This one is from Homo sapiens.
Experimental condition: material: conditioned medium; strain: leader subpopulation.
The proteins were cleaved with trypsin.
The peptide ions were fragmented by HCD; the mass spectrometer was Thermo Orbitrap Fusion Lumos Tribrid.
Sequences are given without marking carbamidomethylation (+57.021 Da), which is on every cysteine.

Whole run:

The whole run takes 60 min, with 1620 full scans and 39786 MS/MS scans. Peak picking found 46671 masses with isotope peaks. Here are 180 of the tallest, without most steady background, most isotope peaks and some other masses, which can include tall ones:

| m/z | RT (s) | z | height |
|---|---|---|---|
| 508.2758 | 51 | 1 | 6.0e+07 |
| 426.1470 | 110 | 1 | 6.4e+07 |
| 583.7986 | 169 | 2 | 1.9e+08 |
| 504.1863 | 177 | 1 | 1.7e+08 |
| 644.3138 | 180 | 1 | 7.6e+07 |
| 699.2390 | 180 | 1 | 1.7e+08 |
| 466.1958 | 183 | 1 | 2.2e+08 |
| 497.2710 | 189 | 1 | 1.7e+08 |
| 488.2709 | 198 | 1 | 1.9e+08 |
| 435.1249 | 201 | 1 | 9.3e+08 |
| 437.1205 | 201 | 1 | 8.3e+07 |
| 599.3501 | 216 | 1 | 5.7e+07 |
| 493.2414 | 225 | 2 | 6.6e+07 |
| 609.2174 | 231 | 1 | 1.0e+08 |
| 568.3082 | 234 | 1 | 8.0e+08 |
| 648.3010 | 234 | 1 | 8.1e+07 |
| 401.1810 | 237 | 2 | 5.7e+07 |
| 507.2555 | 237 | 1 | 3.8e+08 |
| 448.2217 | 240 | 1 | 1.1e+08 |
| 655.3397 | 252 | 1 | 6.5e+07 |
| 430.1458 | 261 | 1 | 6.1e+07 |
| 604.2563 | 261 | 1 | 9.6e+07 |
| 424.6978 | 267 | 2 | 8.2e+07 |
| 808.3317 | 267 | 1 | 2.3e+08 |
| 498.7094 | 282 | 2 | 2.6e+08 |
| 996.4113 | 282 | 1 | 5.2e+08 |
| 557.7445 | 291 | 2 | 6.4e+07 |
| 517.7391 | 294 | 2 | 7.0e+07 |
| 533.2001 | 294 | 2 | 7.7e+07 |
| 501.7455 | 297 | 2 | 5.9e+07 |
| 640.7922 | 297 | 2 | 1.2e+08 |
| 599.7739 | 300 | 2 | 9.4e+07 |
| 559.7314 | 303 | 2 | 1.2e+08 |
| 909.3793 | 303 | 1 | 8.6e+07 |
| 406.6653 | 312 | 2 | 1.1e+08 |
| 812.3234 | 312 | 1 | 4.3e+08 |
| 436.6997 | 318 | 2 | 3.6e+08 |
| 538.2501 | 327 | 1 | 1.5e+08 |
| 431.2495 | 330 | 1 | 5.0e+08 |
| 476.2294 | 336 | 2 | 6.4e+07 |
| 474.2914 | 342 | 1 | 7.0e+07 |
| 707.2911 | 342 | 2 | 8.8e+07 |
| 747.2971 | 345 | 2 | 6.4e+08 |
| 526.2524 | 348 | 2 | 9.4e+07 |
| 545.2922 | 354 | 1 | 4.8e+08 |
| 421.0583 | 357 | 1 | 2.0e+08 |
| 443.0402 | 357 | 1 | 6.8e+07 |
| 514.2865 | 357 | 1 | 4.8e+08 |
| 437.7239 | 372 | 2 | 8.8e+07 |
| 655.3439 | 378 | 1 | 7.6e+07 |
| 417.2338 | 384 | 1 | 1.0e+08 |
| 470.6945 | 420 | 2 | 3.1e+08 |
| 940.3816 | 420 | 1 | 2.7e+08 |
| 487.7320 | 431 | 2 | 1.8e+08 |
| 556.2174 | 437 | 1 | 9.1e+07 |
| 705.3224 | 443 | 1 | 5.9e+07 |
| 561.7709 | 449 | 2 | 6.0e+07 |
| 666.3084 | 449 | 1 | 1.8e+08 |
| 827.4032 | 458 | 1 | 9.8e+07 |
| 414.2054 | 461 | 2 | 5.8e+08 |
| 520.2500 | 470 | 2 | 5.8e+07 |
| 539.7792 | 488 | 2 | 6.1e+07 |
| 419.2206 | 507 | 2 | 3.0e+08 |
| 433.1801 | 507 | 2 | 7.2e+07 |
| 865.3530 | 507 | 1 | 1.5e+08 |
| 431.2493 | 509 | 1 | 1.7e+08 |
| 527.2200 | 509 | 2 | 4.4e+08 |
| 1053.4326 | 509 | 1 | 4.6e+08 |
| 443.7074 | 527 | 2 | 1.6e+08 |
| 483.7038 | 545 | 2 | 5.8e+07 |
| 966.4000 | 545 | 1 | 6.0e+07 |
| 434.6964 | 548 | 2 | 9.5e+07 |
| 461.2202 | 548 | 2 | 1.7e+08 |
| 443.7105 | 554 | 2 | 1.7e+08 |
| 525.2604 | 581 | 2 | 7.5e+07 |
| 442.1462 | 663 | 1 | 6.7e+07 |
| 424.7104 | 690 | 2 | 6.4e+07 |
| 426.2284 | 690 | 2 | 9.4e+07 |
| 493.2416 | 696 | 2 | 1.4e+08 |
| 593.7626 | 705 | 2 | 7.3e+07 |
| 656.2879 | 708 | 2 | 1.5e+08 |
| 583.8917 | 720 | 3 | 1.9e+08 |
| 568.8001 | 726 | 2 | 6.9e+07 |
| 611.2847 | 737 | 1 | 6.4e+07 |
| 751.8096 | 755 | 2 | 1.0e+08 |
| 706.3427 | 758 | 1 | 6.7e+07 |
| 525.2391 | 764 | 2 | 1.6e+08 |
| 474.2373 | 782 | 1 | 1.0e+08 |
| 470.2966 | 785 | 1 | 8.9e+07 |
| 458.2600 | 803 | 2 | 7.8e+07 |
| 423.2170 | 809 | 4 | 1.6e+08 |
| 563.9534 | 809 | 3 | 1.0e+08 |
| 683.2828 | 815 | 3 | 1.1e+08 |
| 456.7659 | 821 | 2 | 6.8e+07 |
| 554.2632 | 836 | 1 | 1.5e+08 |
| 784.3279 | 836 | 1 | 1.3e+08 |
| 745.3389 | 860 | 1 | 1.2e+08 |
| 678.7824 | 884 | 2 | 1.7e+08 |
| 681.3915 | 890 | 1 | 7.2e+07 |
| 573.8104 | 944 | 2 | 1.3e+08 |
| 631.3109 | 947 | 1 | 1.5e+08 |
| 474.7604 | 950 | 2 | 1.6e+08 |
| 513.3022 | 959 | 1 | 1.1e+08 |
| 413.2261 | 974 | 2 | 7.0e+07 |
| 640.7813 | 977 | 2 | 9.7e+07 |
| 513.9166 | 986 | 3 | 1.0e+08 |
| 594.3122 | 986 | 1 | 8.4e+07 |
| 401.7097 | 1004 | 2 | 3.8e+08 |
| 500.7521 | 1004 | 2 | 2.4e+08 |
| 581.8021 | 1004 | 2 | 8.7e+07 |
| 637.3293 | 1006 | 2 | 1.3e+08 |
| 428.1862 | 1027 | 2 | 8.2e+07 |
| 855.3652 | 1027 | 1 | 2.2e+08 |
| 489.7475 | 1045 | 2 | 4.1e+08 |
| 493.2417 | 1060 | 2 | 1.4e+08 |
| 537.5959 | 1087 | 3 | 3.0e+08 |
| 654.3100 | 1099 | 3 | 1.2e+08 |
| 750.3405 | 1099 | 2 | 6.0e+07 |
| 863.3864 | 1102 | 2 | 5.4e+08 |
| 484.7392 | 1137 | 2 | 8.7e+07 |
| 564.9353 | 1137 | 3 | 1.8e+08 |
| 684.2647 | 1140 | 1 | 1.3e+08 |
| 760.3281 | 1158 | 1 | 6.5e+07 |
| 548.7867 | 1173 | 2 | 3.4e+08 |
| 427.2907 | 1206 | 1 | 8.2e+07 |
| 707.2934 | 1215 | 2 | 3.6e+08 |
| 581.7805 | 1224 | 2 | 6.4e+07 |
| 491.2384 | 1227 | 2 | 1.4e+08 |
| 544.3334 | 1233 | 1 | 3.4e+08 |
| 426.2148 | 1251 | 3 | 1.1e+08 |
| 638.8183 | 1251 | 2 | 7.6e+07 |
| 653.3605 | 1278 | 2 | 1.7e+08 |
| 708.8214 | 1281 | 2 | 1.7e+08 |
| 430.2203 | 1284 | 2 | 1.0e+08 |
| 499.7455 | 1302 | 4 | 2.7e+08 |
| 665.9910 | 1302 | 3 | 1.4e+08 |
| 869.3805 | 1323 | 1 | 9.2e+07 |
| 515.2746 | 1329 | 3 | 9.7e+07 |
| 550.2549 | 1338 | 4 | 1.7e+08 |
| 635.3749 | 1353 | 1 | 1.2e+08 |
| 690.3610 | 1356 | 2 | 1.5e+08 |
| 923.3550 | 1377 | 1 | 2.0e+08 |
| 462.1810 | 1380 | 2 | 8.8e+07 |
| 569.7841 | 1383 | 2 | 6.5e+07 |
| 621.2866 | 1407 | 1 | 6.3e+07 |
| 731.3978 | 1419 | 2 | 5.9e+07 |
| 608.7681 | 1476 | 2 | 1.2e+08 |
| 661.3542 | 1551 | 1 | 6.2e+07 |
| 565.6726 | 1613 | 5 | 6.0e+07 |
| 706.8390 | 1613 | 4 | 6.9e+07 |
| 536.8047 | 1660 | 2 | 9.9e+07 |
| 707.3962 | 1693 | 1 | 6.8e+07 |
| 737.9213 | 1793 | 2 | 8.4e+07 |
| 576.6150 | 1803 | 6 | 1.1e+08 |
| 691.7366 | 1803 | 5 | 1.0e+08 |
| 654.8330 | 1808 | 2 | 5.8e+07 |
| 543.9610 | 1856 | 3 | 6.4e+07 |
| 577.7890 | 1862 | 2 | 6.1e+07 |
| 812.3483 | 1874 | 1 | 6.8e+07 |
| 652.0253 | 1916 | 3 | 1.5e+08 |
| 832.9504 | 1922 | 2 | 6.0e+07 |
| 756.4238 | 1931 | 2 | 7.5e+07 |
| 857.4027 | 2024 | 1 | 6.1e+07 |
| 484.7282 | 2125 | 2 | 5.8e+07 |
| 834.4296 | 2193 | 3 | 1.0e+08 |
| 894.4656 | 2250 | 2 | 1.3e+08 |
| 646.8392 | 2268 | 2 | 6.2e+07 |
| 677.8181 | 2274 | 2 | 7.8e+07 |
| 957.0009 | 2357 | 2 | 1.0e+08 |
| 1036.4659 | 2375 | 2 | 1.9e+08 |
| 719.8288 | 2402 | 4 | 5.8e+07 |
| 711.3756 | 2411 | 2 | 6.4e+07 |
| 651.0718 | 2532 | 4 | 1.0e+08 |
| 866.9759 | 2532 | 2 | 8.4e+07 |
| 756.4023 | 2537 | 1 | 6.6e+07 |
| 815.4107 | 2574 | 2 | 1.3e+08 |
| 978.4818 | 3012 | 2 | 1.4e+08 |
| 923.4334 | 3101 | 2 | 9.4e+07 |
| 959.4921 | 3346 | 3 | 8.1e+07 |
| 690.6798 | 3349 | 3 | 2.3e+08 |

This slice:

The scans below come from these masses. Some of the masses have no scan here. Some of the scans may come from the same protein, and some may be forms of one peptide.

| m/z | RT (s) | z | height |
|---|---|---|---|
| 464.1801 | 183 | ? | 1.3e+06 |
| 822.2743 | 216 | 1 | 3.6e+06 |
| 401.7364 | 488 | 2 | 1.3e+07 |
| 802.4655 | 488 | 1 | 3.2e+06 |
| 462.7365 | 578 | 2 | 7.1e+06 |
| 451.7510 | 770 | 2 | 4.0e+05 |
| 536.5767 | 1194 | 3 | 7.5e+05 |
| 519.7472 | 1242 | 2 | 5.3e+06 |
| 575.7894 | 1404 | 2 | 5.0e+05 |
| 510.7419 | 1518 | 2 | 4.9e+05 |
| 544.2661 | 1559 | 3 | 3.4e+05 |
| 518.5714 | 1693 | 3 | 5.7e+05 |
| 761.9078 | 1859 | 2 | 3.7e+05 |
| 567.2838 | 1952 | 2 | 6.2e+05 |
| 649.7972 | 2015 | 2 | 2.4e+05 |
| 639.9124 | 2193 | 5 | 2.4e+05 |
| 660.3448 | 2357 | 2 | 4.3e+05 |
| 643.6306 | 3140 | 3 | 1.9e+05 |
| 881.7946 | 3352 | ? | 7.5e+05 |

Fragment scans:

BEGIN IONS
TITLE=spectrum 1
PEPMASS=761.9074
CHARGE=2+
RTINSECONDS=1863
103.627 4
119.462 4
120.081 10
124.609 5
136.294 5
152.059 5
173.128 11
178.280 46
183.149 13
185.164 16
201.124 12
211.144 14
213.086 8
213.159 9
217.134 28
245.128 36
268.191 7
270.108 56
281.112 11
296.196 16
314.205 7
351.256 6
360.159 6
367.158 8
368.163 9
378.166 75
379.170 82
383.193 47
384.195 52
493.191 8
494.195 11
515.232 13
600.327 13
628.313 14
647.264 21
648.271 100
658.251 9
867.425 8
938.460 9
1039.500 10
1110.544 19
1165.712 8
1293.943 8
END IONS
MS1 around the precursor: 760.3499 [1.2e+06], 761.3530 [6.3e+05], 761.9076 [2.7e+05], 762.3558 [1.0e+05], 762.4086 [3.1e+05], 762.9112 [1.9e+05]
Peak assignments:
185.164 a(2)
213.159 b(2)
296.196 b(3)-H2O
314.205 b(3)
867.425 y(7)
938.460 y(8)
1039.500 y(9)
1110.544 y(10)
Possible sequences:
1. VITVATAETEGYLR	probable, 85%

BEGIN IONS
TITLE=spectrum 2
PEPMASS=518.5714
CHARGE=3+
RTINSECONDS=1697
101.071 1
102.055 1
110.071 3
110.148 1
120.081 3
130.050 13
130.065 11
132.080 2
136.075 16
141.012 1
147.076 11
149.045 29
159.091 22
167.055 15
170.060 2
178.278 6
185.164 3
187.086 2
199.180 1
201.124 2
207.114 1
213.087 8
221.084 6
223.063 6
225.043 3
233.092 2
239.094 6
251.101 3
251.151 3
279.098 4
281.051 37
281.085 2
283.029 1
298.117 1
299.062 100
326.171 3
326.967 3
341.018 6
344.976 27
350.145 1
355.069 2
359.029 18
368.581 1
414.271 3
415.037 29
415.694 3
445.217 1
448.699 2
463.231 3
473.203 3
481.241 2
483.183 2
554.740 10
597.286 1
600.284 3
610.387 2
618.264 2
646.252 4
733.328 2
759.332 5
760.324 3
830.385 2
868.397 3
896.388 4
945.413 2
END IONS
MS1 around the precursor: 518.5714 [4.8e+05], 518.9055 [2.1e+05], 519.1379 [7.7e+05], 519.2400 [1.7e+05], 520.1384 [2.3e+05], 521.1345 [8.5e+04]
Peak assignments:
101.071 immonium Q
102.055 immonium E
110.071 immonium H
130.050 y(1)-NH3
136.075 immonium Y
147.076 y(1)
159.091 immonium W
251.101 a(2)
279.098 b(2)
448.699 b(7)(2+)
554.740 b(9)(2+)
646.252 b(5)
759.332 b(6)
868.397 a(7)
896.388 b(7)
Possible sequences:
1. YDTEHLHPDLWQ	favoured, 70%

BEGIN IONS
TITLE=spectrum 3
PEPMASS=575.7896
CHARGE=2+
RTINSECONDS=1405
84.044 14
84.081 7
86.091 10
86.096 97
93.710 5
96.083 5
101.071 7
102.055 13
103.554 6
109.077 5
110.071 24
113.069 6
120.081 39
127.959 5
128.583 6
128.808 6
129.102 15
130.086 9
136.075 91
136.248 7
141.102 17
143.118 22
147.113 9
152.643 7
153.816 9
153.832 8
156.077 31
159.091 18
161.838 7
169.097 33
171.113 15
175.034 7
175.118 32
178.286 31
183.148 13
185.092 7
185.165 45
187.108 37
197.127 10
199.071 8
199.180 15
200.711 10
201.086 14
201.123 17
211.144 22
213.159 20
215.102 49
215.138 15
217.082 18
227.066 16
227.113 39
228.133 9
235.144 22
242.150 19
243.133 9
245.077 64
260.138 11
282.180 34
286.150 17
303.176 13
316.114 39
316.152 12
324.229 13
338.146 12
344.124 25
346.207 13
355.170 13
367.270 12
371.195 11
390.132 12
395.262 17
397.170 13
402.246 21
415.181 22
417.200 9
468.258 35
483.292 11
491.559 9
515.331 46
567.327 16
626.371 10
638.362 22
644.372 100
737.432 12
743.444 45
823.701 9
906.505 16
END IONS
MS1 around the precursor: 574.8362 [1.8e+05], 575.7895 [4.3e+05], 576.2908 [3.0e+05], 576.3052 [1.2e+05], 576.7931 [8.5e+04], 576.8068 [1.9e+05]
Peak assignments:
84.044 immonium E-H2O
86.096 immonium L/I
101.071 immonium Q
102.055 a(1)
136.075 immonium Y
175.118 y(1)
217.082 a(2)
227.066 b(2)-H2O
245.077 b(2)
286.150 y(2)-NH3
303.176 y(2)
390.132 b(3)-H2O
402.246 y(3)
515.331 y(4)
644.372 y(5)
743.444 y(6)
906.505 y(7)
Possible sequences:
1. EDYVELVQR	secure, 99%

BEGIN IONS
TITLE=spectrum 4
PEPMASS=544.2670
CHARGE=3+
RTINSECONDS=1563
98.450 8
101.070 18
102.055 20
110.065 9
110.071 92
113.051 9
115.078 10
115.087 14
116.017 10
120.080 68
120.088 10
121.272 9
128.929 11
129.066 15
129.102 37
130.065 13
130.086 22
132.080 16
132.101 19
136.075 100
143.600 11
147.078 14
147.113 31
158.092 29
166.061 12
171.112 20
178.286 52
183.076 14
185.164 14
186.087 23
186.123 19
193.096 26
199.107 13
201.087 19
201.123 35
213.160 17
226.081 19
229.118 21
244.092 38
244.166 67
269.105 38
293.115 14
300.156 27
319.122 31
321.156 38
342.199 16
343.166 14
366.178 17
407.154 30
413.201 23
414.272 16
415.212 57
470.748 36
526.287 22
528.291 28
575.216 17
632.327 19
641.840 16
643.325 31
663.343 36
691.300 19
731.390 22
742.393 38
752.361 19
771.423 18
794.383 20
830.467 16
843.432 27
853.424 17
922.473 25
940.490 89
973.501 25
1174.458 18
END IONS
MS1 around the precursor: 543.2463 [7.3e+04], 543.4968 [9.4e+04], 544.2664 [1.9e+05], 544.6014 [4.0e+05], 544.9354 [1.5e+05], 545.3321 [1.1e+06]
Peak assignments:
101.070 a(2)
102.055 immonium E
110.071 immonium H
129.066 b(2)
129.102 y(1)-H2O
130.086 y(1)-NH3
136.075 immonium Y
147.113 y(1)
158.092 a(3)
186.087 b(3)
366.178 int. DIH
407.154 int. YEN
413.201 int. PTVD
415.212 y(3)
470.748 y(8)(2+)
526.287 int. PTVDI
528.291 y(4)
575.216 b(6)-NH3
643.325 y(5)
663.343 int. PTVDIH
691.300 b(7)
742.393 y(6)
843.432 y(7)
922.473 y(8)-H2O
940.490 y(8)
Possible sequences:
1. AGGYENVPTVDIHMK	secure, 99%

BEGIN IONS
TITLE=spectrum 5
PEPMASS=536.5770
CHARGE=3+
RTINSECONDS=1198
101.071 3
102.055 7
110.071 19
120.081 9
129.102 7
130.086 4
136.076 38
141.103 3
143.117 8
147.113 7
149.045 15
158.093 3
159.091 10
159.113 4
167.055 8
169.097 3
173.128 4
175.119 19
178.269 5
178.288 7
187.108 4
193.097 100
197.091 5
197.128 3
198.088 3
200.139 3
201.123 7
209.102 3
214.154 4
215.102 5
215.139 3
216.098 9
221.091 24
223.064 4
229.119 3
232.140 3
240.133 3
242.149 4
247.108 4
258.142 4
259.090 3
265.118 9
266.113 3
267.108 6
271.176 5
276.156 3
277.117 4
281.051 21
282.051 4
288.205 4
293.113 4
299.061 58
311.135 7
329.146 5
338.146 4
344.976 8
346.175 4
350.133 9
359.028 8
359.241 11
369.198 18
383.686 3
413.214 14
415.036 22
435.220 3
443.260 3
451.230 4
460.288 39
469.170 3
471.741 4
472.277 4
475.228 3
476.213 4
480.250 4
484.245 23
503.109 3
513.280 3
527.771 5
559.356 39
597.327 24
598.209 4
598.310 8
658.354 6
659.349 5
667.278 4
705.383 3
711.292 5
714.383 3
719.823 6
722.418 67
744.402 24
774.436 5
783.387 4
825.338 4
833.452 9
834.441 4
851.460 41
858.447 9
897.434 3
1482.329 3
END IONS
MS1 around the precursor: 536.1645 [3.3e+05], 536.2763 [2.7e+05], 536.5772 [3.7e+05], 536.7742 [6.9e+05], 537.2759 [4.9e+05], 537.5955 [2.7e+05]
Peak assignments:
102.055 immonium E
110.071 immonium H
158.093 y(1)-NH3
159.091 immonium W
175.119 y(1)
232.140 y(2)
369.198 y(3)
383.686 y(6)-NH3(2+)
469.170 b(4)
598.209 b(5)
711.292 b(6)
783.387 y(6)
825.338 b(7)
897.434 y(7)
Possible sequences:
1. HTDDELNWLDHGR	favoured, 70%

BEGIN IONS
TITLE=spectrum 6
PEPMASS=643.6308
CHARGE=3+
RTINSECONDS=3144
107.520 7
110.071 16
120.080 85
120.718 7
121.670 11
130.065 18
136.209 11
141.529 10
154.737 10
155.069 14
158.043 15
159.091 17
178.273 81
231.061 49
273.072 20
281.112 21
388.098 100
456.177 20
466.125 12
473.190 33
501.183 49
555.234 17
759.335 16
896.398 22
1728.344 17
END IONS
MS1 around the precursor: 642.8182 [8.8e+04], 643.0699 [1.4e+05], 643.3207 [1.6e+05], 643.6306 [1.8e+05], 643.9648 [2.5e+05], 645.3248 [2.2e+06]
Peak assignments:
110.071 immonium H
120.080 immonium F
159.091 immonium W
281.112 y(2)
759.335 b(6)
896.398 b(7)
Possible sequences:
1. YDTEHLHPDLWQIFD	uncertain, 60%

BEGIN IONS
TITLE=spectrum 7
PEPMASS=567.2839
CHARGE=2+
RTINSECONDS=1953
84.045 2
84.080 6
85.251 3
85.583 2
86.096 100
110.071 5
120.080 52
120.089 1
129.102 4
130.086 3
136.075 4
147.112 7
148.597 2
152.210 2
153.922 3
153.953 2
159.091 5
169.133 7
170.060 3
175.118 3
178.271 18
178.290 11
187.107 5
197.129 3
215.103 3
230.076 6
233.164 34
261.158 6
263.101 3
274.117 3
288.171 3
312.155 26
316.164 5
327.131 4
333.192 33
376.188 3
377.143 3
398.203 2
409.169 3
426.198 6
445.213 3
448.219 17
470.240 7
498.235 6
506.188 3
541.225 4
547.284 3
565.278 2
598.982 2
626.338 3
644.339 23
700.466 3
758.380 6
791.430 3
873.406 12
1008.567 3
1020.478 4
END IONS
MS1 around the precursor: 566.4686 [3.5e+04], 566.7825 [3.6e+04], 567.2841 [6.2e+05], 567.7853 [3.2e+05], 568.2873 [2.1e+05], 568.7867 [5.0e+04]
Peak assignments:
84.080 immonium K-NH3
86.096 immonium L/I
120.080 immonium F
129.102 y(1)-H2O
130.086 y(1)-NH3
147.112 y(1)
159.091 immonium W
169.133 int. PV-CO
187.107 int. VD-CO
197.129 int. PV
215.103 int. VD
230.076 int. DN
233.164 a(2)
261.158 b(2)
263.101 int. FD
312.155 int. PVD
316.164 y(2)-NH3
327.131 int. DNP
333.192 y(2)
376.188 b(3)
377.143 int. FDN
426.198 int. DNPV
448.219 y(3)
498.235 int. PVDW
547.284 y(4)
644.339 y(5)
758.380 y(6)
873.406 y(7)
1020.478 y(8)
Possible sequences:
1. IFDNPVDWK	secure, 99%

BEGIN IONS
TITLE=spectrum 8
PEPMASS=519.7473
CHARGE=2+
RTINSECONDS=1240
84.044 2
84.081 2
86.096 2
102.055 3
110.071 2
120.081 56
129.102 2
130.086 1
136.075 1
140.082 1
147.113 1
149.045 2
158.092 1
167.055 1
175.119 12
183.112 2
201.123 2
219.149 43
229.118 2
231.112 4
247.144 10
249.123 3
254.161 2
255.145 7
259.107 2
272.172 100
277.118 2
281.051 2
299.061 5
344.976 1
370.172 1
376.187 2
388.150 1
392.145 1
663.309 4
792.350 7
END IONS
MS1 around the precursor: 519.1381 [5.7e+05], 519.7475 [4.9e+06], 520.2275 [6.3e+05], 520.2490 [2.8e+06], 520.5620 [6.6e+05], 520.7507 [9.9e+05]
Peak assignments:
84.044 immonium E-H2O
102.055 immonium E
120.081 immonium F
158.092 y(1)-NH3
175.119 y(1)
201.123 int. VE-CO
219.149 a(2)
229.118 int. VE
247.144 b(2)
249.123 int. EF-CO
254.161 y(2)-H2O
255.145 y(2)-NH3
259.107 int. EF-H2O
272.172 y(2)
277.118 int. EF
370.172 y(3)-NH3
376.187 b(3)
392.145 int. FED
663.309 y(5)
792.350 y(6)
Possible sequences:
1. FVEFEDPR	probable, 90%

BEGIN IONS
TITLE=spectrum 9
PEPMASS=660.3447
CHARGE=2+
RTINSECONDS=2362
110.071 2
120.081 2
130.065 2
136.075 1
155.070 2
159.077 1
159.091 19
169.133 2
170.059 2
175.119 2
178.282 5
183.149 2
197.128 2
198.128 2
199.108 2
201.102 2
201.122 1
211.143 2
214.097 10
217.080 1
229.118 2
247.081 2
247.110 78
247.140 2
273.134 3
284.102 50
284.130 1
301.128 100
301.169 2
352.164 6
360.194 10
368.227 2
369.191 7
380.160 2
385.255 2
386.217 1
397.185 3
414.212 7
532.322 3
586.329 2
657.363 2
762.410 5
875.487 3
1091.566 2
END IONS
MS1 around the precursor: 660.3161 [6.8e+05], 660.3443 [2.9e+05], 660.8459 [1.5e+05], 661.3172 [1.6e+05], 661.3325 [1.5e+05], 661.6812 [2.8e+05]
Peak assignments:
120.081 immonium F
175.119 y(1)
201.122 a(2)
229.118 b(2)
368.227 y(3)-NH3
385.255 y(3)
532.322 y(4)
762.410 y(6)
875.487 y(7)
1091.566 y(9)
Possible sequences:
1. LDSELTEFPLR	probable, 85%

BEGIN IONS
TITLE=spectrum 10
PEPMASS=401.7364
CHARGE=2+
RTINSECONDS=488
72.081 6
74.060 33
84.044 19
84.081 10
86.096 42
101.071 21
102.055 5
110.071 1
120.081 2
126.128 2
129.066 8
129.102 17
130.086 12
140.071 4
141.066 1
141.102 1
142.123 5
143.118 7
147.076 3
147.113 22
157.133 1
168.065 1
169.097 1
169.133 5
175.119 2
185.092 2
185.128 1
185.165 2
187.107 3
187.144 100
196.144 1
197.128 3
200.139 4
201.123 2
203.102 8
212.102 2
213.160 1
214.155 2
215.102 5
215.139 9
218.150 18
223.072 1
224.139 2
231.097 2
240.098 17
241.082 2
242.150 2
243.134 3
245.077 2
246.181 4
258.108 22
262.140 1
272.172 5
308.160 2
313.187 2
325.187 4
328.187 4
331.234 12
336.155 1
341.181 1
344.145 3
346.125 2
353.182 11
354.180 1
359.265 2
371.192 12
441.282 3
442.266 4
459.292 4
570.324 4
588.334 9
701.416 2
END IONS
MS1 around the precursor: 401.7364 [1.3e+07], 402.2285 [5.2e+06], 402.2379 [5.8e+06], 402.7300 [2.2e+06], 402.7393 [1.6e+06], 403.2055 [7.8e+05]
Peak assignments:
74.060 a(1)
84.044 immonium E-H2O
84.081 immonium K-NH3
86.096 immonium L/I
101.071 immonium Q
102.055 immonium E
129.102 y(1)-H2O
130.086 y(1)-NH3
147.113 y(1)
157.133 int. LA-CO
185.128 int. LA
187.144 a(2)
197.128 b(2)-H2O
200.139 y(2)-H2O
201.123 y(2)-NH3
214.155 int. QL-CO
215.139 b(2)
218.150 y(2)
240.098 int. EQ-H2O
242.150 int. QL
243.134 int. LE
258.108 int. EQ
313.187 int. QLA
331.234 y(3)
353.182 int. LEQ-H2O
371.192 int. LEQ
441.282 y(4)-H2O
442.266 y(4)-NH3
459.292 y(4)
570.324 y(5)-H2O
588.334 y(5)
701.416 y(6)
Possible sequences:
1. TLEQLAK	probable, 95%

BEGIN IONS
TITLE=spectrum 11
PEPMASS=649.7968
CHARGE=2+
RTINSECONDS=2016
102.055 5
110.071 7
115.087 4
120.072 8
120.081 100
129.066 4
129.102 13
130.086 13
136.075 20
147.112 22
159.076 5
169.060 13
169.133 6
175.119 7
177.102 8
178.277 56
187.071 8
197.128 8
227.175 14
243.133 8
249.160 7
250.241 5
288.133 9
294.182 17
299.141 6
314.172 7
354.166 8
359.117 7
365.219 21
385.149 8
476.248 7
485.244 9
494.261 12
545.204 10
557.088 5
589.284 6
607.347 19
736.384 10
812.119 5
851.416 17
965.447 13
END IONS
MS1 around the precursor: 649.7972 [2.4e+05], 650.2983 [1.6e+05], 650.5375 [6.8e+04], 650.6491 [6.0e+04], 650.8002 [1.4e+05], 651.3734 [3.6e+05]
Peak assignments:
102.055 a(1)
120.081 immonium F
129.102 y(1)-H2O
130.086 y(1)-NH3
147.112 y(1)
159.076 a(2)
169.060 b(2)-H2O
187.071 b(2)
243.133 int. EL
294.182 y(2)
314.172 int. LEA
365.219 y(3)
476.248 y(4)-H2O
494.261 y(4)
545.204 b(5)-H2O
607.347 y(5)
736.384 y(6)
851.416 y(7)
Possible sequences:
1. EGFNDELEAFK	secure, 99%

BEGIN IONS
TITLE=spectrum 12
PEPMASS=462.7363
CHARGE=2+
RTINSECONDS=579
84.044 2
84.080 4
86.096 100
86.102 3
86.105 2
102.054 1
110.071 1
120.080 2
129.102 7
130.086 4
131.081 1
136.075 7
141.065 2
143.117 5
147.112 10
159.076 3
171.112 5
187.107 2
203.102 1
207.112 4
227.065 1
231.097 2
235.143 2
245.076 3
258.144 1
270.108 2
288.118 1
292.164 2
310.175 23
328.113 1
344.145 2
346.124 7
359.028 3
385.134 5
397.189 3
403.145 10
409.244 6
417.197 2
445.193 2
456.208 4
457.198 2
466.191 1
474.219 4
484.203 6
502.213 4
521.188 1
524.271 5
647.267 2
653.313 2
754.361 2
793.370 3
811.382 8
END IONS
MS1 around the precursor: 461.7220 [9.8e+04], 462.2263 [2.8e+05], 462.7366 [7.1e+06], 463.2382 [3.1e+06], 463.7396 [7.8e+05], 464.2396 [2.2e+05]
Peak assignments:
84.044 immonium E-H2O
84.080 immonium K-NH3
102.054 immonium E
258.144 b(2)
292.164 y(3)-H2O
310.175 y(3)
409.244 y(4)
Possible sequences:
1. KEEEVPPP	uncertain, 45%
2. DEKELYK	outside chance, 10%

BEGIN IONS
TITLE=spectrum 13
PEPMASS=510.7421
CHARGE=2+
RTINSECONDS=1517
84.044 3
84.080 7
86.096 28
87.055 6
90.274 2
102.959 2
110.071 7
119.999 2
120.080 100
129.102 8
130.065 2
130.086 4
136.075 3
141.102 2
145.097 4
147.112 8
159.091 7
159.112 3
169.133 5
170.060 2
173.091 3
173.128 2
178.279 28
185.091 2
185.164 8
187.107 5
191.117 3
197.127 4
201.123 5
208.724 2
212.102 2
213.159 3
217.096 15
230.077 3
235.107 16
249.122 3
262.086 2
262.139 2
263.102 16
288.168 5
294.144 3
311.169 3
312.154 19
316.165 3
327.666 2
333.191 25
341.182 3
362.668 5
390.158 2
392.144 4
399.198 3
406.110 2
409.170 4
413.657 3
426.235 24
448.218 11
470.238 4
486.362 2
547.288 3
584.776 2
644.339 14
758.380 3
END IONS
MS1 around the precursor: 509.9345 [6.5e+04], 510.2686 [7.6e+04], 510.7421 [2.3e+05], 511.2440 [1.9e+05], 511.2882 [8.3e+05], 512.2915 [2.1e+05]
Against scan 7, this peptide measures about 113.08 Da lighter. The peaks in common include that scan's y(1), y(2), y(3), y(4), y(5) and y(6). Moved by the same mass: that scan's b(3) to 263.102 (b(2) here).
Peak assignments:
84.080 immonium K-NH3
87.055 immonium N
120.080 immonium F
129.102 y(1)-H2O
130.086 y(1)-NH3
147.112 y(1)
159.091 immonium W
169.133 int. PV-CO
197.127 int. PV
212.102 int. NP
230.077 int. DN
235.107 a(2)
263.102 b(2)
311.169 int. NPV
312.154 int. PVD
316.165 y(2)-NH3
333.191 y(2)
448.218 y(3)
547.288 y(4)
644.339 y(5)
758.380 y(6)
Possible sequences:
1. FDNPVDWK	secure, 99%

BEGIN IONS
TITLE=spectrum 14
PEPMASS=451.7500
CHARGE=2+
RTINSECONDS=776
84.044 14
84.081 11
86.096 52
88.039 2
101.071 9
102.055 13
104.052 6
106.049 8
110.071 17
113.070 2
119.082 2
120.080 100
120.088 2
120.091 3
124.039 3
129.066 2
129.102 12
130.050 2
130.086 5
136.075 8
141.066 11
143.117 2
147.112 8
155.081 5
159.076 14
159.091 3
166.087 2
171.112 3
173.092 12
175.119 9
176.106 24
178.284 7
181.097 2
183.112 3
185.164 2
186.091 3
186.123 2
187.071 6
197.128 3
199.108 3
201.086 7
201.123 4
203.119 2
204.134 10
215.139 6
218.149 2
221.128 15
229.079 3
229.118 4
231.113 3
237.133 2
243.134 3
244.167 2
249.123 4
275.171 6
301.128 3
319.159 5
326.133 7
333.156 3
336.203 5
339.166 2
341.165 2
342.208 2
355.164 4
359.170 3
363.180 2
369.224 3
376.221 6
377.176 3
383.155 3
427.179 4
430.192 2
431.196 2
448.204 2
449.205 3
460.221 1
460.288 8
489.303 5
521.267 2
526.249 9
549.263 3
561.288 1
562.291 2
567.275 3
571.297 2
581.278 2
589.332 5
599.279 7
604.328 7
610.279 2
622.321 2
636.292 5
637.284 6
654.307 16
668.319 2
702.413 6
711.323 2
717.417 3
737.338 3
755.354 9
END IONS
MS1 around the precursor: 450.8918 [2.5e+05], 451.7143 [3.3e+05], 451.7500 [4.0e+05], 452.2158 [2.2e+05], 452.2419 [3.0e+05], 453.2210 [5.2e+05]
Peak assignments:
84.044 immonium E-H2O
84.081 immonium K-NH3
86.096 immonium L/I
101.071 immonium Q
102.055 a(1)
129.102 y(1)-H2O
130.086 y(1)-NH3
147.112 y(1)
173.092 a(2)
201.086 b(2)
275.171 y(2)
460.288 y(4)
589.332 y(5)
702.413 y(6)
Possible sequences:
1. EALEKGQK	favoured, 65%

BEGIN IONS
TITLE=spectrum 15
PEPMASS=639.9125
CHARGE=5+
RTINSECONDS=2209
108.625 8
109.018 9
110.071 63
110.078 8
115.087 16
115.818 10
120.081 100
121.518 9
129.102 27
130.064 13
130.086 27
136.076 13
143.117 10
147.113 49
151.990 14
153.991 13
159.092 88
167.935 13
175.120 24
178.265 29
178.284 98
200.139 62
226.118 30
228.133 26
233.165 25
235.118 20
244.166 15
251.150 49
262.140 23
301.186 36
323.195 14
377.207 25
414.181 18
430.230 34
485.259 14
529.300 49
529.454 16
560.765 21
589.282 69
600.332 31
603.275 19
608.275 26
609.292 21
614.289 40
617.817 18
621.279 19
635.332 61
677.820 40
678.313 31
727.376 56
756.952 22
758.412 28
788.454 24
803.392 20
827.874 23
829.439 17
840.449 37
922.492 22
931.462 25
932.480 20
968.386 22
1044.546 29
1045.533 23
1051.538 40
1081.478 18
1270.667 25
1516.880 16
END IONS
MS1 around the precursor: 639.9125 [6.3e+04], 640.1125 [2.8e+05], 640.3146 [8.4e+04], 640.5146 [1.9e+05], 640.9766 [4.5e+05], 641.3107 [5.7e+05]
Peak assignments:
110.071 immonium H
120.081 immonium F
129.102 y(1)-H2O
130.086 y(1)-NH3
147.113 y(1)
159.092 immonium W
251.150 b(2)
560.765 b(9)(2+)
608.275 b(5)
609.292 b(10)(2+)
635.332 y(11)(2+)
677.820 b(11)(2+)
803.392 y(7)
931.462 y(8)
1044.546 y(9)
Possible sequences:
1. LHNNEVFHEPHIADSWPQLQDHFSAVK	probable, 90%

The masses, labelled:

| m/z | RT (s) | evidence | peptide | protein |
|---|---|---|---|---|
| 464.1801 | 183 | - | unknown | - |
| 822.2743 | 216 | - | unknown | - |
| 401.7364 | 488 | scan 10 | TLEQLAK | OSBP (or a close relative) |
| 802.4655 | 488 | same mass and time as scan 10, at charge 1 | TLEQLAK | OSBP (or a close relative) |
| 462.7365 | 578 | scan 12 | KEEEVPPP (only a guess) | TTN, if the peptide is right |
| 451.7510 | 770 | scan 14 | EALEKGQK (uncertain) | TTN, if the peptide is right |
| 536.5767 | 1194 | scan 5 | HTDDELNWLDHGR (uncertain) | TLN1, if the peptide is right |
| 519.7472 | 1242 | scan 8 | FVEFEDPR | SRSF1 (or a close relative) |
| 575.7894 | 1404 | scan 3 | EDYVELVQR | PLOD3 |
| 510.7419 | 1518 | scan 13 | FDNPVDWK | PLOD3 |
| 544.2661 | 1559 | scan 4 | AGGYENVPTVDIHMK | PLOD3 |
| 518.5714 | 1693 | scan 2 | YDTEHLHPDLWQ (uncertain) | PLOD3, if the peptide is right |
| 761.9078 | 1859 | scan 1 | VITVATAETEGYLR | PLOD3 |
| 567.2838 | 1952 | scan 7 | IFDNPVDWK | PLOD3 |
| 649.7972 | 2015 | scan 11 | EGFNDELEAFK | CDC37 |
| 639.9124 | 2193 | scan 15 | LHNNEVFHEPHIADSWPQLQDHFSAVK | PLOD3 |
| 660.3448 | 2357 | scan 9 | LDSELTEFPLR | SPARC |
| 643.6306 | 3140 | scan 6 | YDTEHLHPDLWQIFD (uncertain) | PLOD3, if the peptide is right |
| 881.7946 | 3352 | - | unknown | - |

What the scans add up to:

- Scans 1, 3, 4, 7, 13 and 15: 6 peptides of Multifunctional procollagen lysine hydroxylase and glycosyltransferase LH3 (PLOD3, O60568). These scans cover residues 41-54, 332-358, 442-450, 533-541 and 601-615 of its 738 residues. Scans 2 and 6 may belong here too.